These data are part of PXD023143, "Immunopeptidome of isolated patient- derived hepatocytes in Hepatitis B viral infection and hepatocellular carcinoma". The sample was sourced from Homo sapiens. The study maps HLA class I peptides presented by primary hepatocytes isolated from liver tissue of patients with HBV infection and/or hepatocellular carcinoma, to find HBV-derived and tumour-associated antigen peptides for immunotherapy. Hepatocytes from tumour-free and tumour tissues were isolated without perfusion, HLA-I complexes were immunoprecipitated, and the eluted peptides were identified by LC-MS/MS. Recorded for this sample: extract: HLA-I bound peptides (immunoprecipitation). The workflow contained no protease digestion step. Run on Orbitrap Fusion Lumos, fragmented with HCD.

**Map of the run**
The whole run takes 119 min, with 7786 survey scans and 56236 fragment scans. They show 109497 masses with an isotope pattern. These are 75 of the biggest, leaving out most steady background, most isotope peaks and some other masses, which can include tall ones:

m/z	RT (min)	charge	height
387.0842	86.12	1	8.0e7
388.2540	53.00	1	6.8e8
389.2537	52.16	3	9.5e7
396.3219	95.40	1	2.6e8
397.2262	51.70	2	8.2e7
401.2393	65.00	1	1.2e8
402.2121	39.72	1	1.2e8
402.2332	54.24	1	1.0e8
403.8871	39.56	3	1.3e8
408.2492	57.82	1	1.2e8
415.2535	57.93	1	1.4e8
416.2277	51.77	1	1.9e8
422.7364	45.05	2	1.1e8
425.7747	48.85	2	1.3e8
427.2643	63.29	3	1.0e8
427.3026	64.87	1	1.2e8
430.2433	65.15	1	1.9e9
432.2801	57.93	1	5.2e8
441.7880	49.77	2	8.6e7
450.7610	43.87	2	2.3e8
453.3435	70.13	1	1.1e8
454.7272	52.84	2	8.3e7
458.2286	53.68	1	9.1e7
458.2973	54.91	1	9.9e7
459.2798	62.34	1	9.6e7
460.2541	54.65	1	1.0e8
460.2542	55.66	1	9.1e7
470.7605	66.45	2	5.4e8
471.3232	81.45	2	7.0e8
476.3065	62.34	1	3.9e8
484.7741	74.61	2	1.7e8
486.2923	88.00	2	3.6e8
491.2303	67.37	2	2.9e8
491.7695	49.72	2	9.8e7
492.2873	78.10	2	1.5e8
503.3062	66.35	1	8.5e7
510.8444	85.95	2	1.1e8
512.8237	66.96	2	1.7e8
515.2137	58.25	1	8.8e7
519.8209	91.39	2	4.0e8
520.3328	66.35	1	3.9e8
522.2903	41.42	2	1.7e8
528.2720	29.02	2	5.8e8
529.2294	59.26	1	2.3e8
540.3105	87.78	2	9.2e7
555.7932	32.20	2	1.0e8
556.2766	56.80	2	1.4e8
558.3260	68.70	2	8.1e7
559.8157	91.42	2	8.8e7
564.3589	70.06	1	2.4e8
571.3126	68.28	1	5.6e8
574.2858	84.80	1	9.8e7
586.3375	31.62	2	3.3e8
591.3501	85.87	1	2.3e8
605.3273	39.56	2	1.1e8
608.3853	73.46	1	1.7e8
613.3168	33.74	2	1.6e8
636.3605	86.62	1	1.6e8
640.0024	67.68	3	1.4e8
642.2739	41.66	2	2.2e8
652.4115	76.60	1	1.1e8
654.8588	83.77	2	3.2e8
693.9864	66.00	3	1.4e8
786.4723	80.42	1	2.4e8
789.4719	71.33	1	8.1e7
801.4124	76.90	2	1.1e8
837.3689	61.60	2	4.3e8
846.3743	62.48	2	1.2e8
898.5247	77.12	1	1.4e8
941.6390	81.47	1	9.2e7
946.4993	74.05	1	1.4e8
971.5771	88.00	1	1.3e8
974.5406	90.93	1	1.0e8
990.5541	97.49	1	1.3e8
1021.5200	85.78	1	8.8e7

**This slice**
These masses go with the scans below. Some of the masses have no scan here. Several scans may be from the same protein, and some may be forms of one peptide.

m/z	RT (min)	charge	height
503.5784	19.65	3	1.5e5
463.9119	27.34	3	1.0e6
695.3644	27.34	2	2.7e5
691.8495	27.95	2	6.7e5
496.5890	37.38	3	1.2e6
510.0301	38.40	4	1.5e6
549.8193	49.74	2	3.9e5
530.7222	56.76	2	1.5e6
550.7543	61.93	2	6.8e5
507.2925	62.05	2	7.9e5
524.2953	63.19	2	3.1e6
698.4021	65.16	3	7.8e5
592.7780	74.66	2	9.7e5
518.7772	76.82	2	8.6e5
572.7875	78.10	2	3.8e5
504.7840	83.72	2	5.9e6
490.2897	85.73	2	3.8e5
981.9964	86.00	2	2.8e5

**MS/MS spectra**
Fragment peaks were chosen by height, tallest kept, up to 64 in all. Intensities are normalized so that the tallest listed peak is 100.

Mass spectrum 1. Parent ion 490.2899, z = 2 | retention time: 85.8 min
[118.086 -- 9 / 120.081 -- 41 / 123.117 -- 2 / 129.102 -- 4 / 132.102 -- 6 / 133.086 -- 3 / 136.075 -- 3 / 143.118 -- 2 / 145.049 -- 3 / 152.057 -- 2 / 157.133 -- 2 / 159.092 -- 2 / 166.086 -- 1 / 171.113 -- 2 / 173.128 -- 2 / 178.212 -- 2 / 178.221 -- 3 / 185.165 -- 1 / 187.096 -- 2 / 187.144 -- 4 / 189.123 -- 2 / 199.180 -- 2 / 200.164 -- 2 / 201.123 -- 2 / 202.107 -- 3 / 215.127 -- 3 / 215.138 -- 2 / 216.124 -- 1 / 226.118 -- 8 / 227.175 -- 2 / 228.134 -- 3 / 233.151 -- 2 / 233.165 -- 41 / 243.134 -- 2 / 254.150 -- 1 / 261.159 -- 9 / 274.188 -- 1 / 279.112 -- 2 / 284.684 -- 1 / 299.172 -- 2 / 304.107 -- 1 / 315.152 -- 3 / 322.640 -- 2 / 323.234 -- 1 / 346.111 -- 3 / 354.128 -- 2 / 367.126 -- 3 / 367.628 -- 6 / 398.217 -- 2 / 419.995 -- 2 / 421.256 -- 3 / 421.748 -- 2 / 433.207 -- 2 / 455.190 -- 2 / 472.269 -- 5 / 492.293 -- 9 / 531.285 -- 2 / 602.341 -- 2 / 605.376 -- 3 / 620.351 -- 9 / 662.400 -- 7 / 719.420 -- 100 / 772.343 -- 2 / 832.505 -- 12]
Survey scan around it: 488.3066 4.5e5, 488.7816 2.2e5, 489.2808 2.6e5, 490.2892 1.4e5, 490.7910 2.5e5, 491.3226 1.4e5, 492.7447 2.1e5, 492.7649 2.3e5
Match: FLGGLAFRV
Assignment confidence: 0.99
Matched peaks: 719.420 [y7+], 120.081 [imm. F], 233.165 [a2+], 832.505 [y8+], 492.293 [y4+], 261.159 [b2+], 118.086 [y1+], 662.400 [y6+], 605.376 [y5+], 421.256 [y3+], 228.134 [internal-LGG], 143.118 [internal-LG-CO], 171.113 [internal-LG], 299.172 [internal-GGLA], 274.188 [y2+]

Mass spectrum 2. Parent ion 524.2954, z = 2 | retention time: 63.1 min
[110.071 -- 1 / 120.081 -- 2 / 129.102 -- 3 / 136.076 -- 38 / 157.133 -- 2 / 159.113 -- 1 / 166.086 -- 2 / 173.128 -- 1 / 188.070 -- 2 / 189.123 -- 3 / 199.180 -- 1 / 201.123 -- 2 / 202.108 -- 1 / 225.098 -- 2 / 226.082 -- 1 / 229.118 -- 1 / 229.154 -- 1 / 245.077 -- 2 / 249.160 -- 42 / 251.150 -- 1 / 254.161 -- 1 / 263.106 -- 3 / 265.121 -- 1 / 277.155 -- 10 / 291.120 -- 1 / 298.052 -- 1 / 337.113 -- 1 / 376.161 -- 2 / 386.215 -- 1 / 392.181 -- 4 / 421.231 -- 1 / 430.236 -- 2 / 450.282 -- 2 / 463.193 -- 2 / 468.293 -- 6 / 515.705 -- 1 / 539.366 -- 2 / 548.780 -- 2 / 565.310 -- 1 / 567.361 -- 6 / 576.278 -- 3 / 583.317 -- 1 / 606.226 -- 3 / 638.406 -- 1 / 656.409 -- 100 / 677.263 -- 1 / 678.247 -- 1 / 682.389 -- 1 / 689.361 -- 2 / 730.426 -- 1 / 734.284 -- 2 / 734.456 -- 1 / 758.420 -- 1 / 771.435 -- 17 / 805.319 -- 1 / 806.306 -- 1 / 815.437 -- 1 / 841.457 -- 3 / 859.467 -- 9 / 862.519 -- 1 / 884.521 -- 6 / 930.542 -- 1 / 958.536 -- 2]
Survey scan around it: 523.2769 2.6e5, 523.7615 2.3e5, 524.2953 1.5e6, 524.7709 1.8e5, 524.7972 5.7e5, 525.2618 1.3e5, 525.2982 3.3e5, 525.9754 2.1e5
Match: YLDPRITVA
Assignment confidence: 0.99
Matched peaks: 656.409 [y6+], 249.160 [a2+], 136.076 [imm. Y], 771.435 [y7+], 277.155 [b2+], 859.467 [b7+], 468.293 [internal-PRIT], 567.361 [internal-PRITV], 884.521 [y8+], 392.181 [b3+], 841.457 [b7-H2O+], 189.123 [y2+], 958.536 [b8+], 201.123 [internal-TV], 430.236 [b7++], 173.128 [internal-TV-CO], 758.420 [b6+], 229.118 [internal-LD], 730.426 [a6+], 930.542 [a8+], 254.161 [internal-PR], 421.231 [b7-H2O++]

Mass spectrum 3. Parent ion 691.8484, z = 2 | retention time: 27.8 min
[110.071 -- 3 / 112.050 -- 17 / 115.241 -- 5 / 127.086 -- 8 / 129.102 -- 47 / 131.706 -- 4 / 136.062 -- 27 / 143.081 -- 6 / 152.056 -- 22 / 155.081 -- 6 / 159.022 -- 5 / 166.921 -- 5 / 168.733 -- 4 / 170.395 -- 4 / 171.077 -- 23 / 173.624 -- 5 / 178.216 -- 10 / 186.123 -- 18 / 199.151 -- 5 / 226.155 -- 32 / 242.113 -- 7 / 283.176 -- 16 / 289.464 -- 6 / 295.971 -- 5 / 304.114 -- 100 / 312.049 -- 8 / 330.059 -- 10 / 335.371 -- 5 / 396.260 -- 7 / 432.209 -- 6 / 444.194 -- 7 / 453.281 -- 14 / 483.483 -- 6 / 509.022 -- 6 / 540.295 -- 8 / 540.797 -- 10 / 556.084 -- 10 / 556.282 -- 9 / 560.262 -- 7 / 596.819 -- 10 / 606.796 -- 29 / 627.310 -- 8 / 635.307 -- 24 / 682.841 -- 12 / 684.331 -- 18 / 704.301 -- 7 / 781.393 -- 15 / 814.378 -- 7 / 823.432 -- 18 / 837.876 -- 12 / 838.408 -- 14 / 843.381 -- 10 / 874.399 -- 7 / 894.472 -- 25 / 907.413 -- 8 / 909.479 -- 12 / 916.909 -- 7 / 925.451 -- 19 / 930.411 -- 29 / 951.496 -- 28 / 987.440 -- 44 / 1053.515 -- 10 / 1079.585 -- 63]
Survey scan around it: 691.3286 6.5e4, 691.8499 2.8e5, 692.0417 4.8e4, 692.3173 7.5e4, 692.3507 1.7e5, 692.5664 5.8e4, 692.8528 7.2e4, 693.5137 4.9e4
Match: unassigned

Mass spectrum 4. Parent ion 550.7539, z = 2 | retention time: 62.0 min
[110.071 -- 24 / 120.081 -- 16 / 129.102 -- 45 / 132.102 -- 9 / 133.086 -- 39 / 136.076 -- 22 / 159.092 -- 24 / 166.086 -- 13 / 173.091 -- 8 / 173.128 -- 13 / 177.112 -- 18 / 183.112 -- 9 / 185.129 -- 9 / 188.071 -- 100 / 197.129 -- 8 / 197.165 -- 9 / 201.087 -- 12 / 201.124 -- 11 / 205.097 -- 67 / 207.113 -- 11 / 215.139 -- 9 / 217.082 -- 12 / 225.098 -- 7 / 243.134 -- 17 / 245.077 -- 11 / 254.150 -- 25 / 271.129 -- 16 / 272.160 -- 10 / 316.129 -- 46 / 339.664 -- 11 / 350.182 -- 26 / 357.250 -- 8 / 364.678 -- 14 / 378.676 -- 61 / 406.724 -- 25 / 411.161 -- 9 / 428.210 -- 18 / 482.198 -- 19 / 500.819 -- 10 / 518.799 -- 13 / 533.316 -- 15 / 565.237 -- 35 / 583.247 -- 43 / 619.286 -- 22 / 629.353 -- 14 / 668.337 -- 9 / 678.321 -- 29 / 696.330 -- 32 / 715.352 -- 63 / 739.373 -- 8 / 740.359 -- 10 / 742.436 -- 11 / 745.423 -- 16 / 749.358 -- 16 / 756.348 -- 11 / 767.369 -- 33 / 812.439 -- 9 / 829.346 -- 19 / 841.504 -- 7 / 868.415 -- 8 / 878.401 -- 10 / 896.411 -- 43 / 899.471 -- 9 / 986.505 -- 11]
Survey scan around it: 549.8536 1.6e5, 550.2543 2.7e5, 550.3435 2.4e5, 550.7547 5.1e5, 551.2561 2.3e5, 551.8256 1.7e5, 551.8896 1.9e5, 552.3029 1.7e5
Match: HSDAATIAEW
Assignment confidence: 0.99
Matched peaks: 205.097 [y1+], 316.129 [y2-H2O+], 896.411 [b9+], 583.247 [b6+], 565.237 [b6-H2O+], 767.369 [b8+], 696.330 [b7+], 678.321 [b7-H2O+], 110.071 [imm. H], 159.092 [imm. W], 482.198 [b5+], 749.358 [b8-H2O+], 339.664 [b7-H2O++], 878.401 [b9-H2O+], 668.337 [a7+], 411.161 [b4+], 739.373 [a8+], 868.415 [a9+], 225.098 [b2+]
Probable second peptide in the scan: ISAIPEQRW, charge 2, m/z 550.30; its peaks: 201.124 [b2+], 272.160 [b3+], 715.352 [y5+], 899.471 [y7+], 986.505 [y8+]

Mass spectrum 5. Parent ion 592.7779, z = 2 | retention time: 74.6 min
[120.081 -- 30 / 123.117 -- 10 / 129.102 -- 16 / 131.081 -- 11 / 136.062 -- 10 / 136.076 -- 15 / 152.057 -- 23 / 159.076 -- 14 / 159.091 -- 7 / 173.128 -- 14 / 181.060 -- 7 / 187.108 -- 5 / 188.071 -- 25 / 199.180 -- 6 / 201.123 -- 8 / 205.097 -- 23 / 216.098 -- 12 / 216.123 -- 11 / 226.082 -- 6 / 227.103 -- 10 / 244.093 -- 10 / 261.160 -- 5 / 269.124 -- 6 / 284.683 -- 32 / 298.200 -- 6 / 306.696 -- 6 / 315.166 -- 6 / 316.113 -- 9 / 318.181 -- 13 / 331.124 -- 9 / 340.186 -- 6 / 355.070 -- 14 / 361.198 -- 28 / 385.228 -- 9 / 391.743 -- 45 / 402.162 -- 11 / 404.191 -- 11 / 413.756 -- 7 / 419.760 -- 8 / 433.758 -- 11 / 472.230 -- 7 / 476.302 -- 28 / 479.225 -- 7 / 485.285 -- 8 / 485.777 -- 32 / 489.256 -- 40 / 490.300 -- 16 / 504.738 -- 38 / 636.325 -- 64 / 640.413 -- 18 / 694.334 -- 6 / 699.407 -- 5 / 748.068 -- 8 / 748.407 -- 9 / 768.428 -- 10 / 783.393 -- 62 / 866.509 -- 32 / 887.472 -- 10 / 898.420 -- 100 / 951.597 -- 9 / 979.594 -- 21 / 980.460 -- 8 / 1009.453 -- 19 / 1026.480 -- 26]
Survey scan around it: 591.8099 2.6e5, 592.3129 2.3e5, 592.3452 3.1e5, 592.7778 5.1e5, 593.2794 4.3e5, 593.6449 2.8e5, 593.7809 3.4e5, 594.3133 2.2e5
Match: ASQDFFQRW
Assignment confidence: 0.99
Matched peaks: 898.420 [y6+], 636.325 [y4+], 783.393 [y5+], 489.256 [y3+], 504.738 [y7-H2O++], 120.081 [imm. F], 361.198 [y2+], 1026.480 [y7+], 205.097 [y1+], 1009.453 [y7-NH3+], 159.076 [b2+], 216.098 [internal-SQ], 131.081 [a2+], 402.162 [b4+], 244.093 [internal-QD], 331.124 [internal-SQD], 980.460 [b8+], 159.091 [imm. W], 472.230 [y3-NH3+], 269.124 [b3-H2O+]

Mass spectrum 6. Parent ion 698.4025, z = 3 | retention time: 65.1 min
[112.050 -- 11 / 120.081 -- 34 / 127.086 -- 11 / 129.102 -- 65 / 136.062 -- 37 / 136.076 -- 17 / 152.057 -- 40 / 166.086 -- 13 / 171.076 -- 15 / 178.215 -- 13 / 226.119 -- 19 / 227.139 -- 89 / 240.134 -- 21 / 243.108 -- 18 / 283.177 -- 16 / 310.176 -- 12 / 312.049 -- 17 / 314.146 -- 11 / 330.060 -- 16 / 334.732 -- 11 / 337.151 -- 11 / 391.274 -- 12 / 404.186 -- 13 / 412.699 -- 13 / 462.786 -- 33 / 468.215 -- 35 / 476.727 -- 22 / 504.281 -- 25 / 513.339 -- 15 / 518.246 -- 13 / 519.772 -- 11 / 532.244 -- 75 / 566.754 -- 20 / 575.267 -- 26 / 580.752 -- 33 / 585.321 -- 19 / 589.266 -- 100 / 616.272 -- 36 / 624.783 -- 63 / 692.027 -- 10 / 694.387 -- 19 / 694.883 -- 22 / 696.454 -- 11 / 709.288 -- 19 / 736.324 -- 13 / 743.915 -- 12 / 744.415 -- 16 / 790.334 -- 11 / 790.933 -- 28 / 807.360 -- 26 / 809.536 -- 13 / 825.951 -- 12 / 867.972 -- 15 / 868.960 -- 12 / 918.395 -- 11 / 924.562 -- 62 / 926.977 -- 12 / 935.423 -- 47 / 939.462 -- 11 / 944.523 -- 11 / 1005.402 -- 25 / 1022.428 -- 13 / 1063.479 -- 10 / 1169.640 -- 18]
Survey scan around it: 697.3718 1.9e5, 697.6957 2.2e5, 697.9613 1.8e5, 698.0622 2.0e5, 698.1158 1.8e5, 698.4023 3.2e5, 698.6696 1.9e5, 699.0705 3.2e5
Match: RQLKAVLDPQGLM[+15.9949]NPGKVL
Assignment confidence: 0.90
Matched peaks: 924.562 [b8+], 462.786 [b8++], 790.933 [b14++], 585.321 [y11++], 1169.640 [y11+], 867.972 [b16++], 513.339 [y5+], 809.536 [b7+], 696.454 [b6+], 944.523 [y9+]

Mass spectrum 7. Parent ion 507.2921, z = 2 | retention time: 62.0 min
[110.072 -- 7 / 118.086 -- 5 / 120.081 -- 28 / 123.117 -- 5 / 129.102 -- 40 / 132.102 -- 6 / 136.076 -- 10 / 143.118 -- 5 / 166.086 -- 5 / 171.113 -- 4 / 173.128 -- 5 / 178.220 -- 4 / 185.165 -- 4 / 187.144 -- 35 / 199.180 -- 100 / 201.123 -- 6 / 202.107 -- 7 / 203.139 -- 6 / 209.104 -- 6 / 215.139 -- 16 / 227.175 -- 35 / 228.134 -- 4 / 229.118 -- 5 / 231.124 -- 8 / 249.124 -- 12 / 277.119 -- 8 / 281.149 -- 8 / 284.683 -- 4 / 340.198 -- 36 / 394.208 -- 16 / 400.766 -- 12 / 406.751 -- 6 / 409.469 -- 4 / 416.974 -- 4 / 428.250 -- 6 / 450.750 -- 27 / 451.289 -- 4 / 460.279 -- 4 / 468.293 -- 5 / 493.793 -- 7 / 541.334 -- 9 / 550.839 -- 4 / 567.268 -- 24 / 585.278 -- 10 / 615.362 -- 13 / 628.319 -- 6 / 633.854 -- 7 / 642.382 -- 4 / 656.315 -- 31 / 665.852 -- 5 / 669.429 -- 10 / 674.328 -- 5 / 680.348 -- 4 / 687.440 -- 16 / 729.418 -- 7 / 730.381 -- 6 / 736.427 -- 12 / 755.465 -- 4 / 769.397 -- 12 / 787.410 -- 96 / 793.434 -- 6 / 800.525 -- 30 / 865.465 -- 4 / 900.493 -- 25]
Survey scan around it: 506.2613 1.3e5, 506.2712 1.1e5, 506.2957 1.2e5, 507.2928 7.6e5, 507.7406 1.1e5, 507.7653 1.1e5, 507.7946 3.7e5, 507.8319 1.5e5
Match: LLGDFKHAL
Assignment confidence: 0.99
Matched peaks: 199.180 [a2+], 787.410 [y7+], 340.198 [y3+], 227.175 [b2+], 120.081 [imm. F], 450.750 [y8++], 900.493 [y8+], 394.208 [y7++], 615.362 [y5+], 769.397 [y7-H2O+], 110.072 [imm. H], 793.434 [b7-H2O+], 132.102 [y1+], 203.139 [y2+], 209.104 [internal-HA], 730.381 [y6+], 143.118 [internal-LG-CO], 468.293 [y4+], 171.113 [internal-LG]

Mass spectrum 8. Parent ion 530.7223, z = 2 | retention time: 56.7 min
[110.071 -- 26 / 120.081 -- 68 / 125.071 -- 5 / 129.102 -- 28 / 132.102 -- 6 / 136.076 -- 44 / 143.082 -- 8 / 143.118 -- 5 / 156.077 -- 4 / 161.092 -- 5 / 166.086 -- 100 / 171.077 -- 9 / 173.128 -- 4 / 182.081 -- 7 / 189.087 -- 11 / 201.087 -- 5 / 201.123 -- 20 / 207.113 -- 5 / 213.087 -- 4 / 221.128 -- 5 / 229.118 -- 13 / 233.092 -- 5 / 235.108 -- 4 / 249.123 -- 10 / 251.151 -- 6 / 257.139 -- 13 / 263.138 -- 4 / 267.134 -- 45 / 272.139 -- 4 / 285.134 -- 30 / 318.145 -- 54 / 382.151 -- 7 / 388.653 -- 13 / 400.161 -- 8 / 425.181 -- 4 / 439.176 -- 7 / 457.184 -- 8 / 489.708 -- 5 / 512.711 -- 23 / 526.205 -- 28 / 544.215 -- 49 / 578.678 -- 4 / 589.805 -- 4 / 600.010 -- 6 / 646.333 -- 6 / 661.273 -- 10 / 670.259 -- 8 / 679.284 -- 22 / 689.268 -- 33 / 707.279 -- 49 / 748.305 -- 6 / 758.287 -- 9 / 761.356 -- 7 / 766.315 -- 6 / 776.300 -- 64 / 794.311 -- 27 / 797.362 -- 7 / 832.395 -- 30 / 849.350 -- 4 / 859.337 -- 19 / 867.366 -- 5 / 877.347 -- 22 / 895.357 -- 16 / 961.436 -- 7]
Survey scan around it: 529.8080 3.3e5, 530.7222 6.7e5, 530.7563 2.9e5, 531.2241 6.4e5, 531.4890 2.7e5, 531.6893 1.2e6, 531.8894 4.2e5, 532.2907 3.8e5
Match: HFDGSYSTF
Assignment confidence: 0.99
Matched peaks: 166.086 [y1+], 120.081 [imm. F], 544.215 [b5+], 707.279 [b6+], 267.134 [y2+], 136.076 [imm. Y], 689.268 [b6-H2O+], 285.134 [b2+], 526.205 [b5-H2O+], 794.311 [b7+], 110.071 [imm. H], 877.347 [b8-H2O+], 679.284 [a6+], 895.357 [b8+], 257.139 [a2+], 388.653 [b7-H2O++], 189.087 [internal-ST], 249.123 [y2-H2O+], 171.077 [internal-ST-H2O], 400.161 [b3+], 457.184 [b4+], 382.151 [b3-H2O+], 439.176 [b4-H2O+], 766.315 [a7+], 161.092 [internal-ST-CO], 867.366 [a8+]

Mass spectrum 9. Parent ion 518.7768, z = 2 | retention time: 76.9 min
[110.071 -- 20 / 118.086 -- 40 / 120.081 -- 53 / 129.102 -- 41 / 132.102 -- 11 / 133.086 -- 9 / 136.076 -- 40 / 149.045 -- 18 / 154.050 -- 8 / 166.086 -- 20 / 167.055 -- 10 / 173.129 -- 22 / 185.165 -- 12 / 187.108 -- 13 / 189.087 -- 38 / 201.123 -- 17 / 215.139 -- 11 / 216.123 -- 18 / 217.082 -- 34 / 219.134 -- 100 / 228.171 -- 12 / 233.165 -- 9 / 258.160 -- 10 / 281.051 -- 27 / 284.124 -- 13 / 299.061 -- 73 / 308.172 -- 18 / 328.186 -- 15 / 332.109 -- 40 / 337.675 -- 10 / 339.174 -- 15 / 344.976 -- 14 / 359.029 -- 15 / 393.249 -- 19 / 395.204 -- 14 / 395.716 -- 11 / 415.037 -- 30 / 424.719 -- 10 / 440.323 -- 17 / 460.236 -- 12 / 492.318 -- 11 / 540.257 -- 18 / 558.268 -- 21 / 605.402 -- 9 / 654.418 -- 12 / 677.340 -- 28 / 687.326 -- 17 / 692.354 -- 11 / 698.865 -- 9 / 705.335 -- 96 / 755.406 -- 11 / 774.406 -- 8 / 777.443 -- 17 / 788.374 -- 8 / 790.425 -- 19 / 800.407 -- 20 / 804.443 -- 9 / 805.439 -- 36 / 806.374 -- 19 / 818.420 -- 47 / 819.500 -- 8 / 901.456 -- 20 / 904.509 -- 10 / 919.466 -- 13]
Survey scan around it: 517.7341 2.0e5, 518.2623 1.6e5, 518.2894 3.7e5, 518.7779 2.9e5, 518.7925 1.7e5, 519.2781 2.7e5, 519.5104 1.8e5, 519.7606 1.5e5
Match: GLHSYFITV
Assignment confidence: 0.99
Matched peaks: 219.134 [y2+], 705.335 [b6+], 120.081 [imm. F], 818.420 [b7+], 136.076 [imm. Y], 118.086 [y1+], 677.340 [a6+], 558.268 [b5+], 110.071 [imm. H], 901.456 [b8-H2O+], 800.407 [b7-H2O+], 790.425 [a7+], 308.172 [b3+], 540.257 [b5-H2O+], 687.326 [b6-H2O+], 201.123 [y2-H2O+], 395.204 [b4+], 919.466 [b8+], 460.236 [b8++], 215.139 [internal-IT], 424.719 [y7-H2O++]

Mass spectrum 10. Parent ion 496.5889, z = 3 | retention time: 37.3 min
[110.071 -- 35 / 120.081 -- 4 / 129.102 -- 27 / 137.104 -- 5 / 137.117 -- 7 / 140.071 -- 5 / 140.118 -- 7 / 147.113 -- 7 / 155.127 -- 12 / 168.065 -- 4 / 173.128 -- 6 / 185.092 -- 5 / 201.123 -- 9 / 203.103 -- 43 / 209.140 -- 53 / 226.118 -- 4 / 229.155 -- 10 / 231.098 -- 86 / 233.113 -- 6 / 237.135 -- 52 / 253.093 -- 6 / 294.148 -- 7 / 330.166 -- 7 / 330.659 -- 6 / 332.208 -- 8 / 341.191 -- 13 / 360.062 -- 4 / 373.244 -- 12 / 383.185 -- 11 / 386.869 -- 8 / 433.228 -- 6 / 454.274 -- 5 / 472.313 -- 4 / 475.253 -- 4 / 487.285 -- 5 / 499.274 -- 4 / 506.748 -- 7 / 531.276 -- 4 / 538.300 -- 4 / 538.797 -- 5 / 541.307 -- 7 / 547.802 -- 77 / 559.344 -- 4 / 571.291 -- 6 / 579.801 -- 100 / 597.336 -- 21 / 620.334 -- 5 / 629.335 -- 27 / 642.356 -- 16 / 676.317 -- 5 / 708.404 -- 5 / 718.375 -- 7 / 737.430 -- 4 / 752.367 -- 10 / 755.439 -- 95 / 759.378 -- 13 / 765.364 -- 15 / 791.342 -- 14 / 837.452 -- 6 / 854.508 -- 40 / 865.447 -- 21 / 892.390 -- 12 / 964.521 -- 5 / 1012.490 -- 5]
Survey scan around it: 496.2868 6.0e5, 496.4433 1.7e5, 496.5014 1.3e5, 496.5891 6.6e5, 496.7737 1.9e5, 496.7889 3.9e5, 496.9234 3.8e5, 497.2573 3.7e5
Match: TEVPGPRSQELM[+15.9949]K
Assignment confidence: 0.90
Matched peaks: 579.801 [y10++], 231.098 [b2+], 547.802 [y10-CH4SO++], 203.103 [a2+], 629.335 [y11++], 129.102 [y1-H2O+], 597.336 [y11-CH4SO++], 341.191 [internal-PRS], 386.869 [y10+++], 294.148 [y2+], 330.166 [b3+], 147.113 [y1+], 571.291 [y10-NH3++], 620.334 [y11-H2O++], 531.276 [y9++], 475.253 [parent-CH4SO+++], 499.274 [y9-CH4SO++]

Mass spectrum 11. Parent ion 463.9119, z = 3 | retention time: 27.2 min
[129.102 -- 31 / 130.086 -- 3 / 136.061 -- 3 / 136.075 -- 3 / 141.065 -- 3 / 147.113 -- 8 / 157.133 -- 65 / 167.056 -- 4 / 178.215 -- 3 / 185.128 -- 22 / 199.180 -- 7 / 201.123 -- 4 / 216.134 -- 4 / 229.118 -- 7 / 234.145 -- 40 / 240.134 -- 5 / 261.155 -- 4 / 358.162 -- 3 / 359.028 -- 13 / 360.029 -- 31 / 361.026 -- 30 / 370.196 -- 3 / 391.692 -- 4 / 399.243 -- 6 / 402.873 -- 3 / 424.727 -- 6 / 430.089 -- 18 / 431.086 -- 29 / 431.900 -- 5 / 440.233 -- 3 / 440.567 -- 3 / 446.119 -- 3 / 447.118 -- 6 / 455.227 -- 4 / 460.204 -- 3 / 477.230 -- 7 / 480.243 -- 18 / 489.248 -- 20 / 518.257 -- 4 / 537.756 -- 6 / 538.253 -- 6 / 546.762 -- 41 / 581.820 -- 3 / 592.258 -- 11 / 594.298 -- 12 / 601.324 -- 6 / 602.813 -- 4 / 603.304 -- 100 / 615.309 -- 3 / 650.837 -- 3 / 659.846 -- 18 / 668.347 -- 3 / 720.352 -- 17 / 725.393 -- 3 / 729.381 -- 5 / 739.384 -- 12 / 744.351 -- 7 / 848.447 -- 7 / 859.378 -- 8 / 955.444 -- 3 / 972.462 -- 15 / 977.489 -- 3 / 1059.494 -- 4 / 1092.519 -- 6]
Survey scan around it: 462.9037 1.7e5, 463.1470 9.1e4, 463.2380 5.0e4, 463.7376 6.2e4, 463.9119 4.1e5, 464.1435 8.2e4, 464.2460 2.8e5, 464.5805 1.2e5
Match: ALLDEKKDQDSK
Assignment confidence: 0.99
Matched peaks: 603.304 [y10++], 157.133 [a2+], 546.762 [y9++], 234.145 [y2+], 129.102 [y1-H2O+], 185.128 [b2+], 489.248 [y8++], 659.846 [y11++], 480.243 [y8-H2O++], 720.352 [y6+], 594.298 [y10-H2O++], 592.258 [y5+], 147.113 [y1+], 229.118 [internal-LD], 848.447 [y7+], 477.230 [y4+], 538.253 [y9-NH3++], 1092.519 [y9+], 537.756 [y9-H2O++], 424.727 [y7++], 216.134 [y2-H2O+], 201.123 [internal-LD-CO], 130.086 [y1-NH3+], 977.489 [y8+], 460.204 [y4-NH3+], 650.837 [y11-H2O++], 440.567 [y11+++ isotope], 440.233 [y11+++], 358.162 [internal-LDE]

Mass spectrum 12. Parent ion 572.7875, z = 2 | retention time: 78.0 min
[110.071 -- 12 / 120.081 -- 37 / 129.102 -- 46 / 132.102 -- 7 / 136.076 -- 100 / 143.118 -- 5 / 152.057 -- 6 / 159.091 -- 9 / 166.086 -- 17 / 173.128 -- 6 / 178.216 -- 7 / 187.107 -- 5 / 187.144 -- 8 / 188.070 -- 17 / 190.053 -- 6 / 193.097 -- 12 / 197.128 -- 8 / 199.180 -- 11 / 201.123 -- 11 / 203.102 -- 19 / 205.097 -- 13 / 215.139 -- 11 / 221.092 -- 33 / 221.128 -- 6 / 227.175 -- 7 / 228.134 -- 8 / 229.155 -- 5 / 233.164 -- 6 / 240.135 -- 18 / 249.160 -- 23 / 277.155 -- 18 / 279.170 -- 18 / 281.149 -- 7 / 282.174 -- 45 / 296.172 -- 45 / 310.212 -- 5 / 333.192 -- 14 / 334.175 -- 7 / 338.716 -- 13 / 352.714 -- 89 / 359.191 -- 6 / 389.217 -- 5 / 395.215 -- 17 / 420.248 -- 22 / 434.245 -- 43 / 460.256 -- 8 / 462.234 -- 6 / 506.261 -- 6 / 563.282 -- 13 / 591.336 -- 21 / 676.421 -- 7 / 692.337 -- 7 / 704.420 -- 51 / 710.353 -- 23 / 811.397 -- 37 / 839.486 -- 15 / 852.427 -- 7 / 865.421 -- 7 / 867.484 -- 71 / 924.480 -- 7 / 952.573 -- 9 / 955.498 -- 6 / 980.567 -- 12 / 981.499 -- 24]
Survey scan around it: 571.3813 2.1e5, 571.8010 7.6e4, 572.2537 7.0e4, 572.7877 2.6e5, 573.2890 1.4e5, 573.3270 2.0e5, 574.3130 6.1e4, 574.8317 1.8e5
Match: YGLTFTEKW
Assignment confidence: 0.99
Matched peaks: 136.076 [imm. Y], 120.081 [imm. F], 811.397 [y6+], 221.092 [b2+], 981.499 [y8+], 710.353 [y5+], 333.192 [y2+], 563.282 [y4+], 205.097 [y1+], 193.097 [a2+], 159.091 [imm. W], 924.480 [y7+], 692.337 [y5-H2O+], 334.175 [b3+], 506.261 [internal-FTEK], 462.234 [y3+], 359.191 [internal-TEK]

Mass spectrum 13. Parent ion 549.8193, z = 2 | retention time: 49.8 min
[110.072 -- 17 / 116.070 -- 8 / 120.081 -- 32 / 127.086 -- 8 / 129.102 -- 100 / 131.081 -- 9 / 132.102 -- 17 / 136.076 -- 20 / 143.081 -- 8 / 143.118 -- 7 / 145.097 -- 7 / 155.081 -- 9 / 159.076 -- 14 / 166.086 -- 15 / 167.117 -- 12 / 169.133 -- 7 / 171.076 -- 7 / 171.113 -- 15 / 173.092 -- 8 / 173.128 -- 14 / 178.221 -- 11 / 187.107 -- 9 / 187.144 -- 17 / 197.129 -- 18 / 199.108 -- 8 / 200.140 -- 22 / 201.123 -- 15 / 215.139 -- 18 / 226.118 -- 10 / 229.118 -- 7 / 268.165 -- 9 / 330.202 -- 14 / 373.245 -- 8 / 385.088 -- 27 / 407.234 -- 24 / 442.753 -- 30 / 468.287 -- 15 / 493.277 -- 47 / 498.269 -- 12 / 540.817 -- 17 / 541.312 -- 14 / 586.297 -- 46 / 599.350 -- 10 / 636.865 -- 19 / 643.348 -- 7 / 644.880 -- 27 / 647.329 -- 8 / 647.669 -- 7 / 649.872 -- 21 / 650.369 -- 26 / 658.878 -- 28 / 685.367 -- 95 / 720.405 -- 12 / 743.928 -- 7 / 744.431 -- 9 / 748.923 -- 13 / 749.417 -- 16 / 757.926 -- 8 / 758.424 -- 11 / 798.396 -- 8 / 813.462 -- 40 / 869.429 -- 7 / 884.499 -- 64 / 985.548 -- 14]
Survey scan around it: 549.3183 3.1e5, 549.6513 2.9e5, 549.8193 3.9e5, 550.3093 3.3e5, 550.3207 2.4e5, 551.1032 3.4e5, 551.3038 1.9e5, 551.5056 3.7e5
Match: LTAKVFRTY
Assignment confidence: 0.95
Matched peaks: 685.367 [y5+], 884.499 [y7+], 493.277 [y8++], 586.297 [y4+], 813.462 [y6+], 120.081 [imm. F], 442.753 [y7++], 407.234 [y6++], 200.140 [internal-AK], 136.076 [imm. Y], 215.139 [b2+], 197.129 [b2-H2O+], 540.817 [parent-H2O++], 187.144 [a2+], 985.548 [y8+], 155.081 [internal-TA-H2O], 268.165 [b3-H2O+], 173.092 [internal-TA], 145.097 [internal-TA-CO]

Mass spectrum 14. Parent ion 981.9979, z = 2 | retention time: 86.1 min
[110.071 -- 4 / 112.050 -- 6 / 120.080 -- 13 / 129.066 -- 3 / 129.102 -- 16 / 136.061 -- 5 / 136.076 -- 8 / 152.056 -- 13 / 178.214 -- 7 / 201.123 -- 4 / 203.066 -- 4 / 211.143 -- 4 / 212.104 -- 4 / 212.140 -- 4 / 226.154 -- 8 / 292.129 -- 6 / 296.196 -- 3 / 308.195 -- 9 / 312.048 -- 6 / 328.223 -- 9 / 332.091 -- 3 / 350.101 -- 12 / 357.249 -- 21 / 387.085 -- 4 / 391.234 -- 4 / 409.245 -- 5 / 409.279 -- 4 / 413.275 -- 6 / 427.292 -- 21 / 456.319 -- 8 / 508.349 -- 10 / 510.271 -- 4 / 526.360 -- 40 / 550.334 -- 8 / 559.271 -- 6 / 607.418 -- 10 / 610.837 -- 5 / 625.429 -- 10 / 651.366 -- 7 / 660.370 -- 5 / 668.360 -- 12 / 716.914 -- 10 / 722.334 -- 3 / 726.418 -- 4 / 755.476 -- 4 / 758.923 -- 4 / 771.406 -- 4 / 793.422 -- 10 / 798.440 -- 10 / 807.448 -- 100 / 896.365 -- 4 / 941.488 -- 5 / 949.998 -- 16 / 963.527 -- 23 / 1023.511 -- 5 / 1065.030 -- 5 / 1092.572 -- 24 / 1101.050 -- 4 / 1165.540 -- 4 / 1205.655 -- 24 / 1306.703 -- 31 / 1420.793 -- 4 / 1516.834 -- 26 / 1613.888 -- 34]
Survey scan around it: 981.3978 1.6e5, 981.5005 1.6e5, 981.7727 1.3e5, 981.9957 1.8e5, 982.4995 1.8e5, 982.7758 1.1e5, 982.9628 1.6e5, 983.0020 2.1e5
Match: SDM[+15.9949]PPLTLEGIQDRVLY
Assignment confidence: 0.99
Matched peaks: 807.448 [y14++], 1613.888 [y14+], 1306.703 [y11+], 1516.834 [y13+], 1092.572 [y9+], 1205.655 [y10+], 963.527 [y8+], 949.998 [parent-CH4SO++], 350.101 [b3+], 793.422 [y6+], 798.440 [y14-H2O++], 308.195 [internal-PPL], 328.223 [internal-LTL], 136.076 [imm. Y], 550.334 [y4+], 409.245 [internal-PPLT], 203.066 [b2+], 758.923 [y13++], 211.143 [internal-PL], 332.091 [b3-H2O+]

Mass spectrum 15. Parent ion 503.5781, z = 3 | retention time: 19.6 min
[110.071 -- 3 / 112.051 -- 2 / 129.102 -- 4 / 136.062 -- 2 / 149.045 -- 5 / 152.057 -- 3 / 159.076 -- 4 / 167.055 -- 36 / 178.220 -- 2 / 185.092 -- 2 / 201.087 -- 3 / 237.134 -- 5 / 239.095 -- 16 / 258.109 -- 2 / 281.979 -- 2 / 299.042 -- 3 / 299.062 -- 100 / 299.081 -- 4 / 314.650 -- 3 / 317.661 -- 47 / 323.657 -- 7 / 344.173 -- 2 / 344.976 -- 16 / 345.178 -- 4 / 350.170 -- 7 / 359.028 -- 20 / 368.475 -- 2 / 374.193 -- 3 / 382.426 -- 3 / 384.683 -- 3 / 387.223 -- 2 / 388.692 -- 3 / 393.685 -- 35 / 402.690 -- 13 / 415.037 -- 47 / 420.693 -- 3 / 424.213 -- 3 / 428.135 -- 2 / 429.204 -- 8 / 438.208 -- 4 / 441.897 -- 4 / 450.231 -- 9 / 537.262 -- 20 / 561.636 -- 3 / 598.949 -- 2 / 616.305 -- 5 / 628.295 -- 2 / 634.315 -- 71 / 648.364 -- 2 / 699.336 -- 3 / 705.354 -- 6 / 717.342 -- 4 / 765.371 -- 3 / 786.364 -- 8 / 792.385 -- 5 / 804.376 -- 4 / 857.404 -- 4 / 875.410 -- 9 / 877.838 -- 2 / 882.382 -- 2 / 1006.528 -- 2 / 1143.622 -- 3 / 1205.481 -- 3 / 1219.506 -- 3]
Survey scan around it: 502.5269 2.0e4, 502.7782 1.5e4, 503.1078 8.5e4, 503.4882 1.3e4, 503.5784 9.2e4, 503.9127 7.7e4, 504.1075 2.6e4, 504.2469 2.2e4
Match: VHHQGSASAPSTSRS
Assignment confidence: 0.99
Matched peaks: 634.315 [y6+], 317.661 [y6++], 393.685 [b8-H2O++], 537.262 [y5+], 402.690 [b8++], 450.231 [y4+], 875.410 [b9+], 786.364 [b8-H2O+], 429.204 [b9-H2O++], 350.170 [b7-H2O++], 323.657 [b6++], 705.354 [y7+], 616.305 [y6-H2O+], 792.385 [y8+], 237.134 [b2+], 438.208 [b9++], 857.404 [b9-H2O+], 159.076 [internal-SA], 804.376 [b8+], 717.342 [b7+], 374.193 [b3+], 314.650 [b6-H2O++], 699.336 [b7-H2O+], 110.071 [imm. H], 628.295 [b6-H2O+], 185.092 [internal-PS], 344.173 [y7-H2O++]

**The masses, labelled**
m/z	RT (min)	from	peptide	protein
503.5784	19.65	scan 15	VHHQGSASAPSTSRS	SLC25A18
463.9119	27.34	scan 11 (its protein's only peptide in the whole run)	ALLDEKKDQDSK	GLRX5 (rests on one peptide)
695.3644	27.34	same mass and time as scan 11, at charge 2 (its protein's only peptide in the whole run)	ALLDEKKDQDSK	GLRX5 (rests on one peptide)
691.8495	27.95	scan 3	no label	-
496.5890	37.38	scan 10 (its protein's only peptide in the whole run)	TEVPGPRSQELM[+15.9949]K	ABAT (rests on one peptide)
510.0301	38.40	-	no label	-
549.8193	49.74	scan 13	LTAKVFRTY	TOP1 (or a close relative)
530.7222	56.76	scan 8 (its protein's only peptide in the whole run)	HFDGSYSTF	A2M of Bos taurus, a contaminant (rests on one peptide)
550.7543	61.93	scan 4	HSDAATIAEW	SPTBN1
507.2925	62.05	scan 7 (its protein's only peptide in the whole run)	LLGDFKHAL	SHROOM4 (rests on one peptide)
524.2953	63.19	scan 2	YLDPRITVA	TOP1
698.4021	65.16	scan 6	RQLKAVLDPQGLM[+15.9949]NPGKVL	LDHD
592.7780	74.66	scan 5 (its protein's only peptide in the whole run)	ASQDFFQRW	AP2A2 (rests on one peptide)
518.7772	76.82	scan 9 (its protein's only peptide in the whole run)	GLHSYFITV	FAM135A (rests on one peptide)
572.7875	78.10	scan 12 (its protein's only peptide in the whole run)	YGLTFTEKW	VDAC1 (or a close relative) (rests on one peptide)
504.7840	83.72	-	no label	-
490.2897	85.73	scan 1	FLGGLAFRV	PAH
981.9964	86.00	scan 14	SDM[+15.9949]PPLTLEGIQDRVLY	NDUFAB1

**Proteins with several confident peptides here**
- Scans 2 and 13: 2 peptides of DNA topoisomerase 1 (TOP1, P11387). These scans cover residues 584-592 and 723-731 of its 765 residues. 1 of the peptides could also come from a close relative.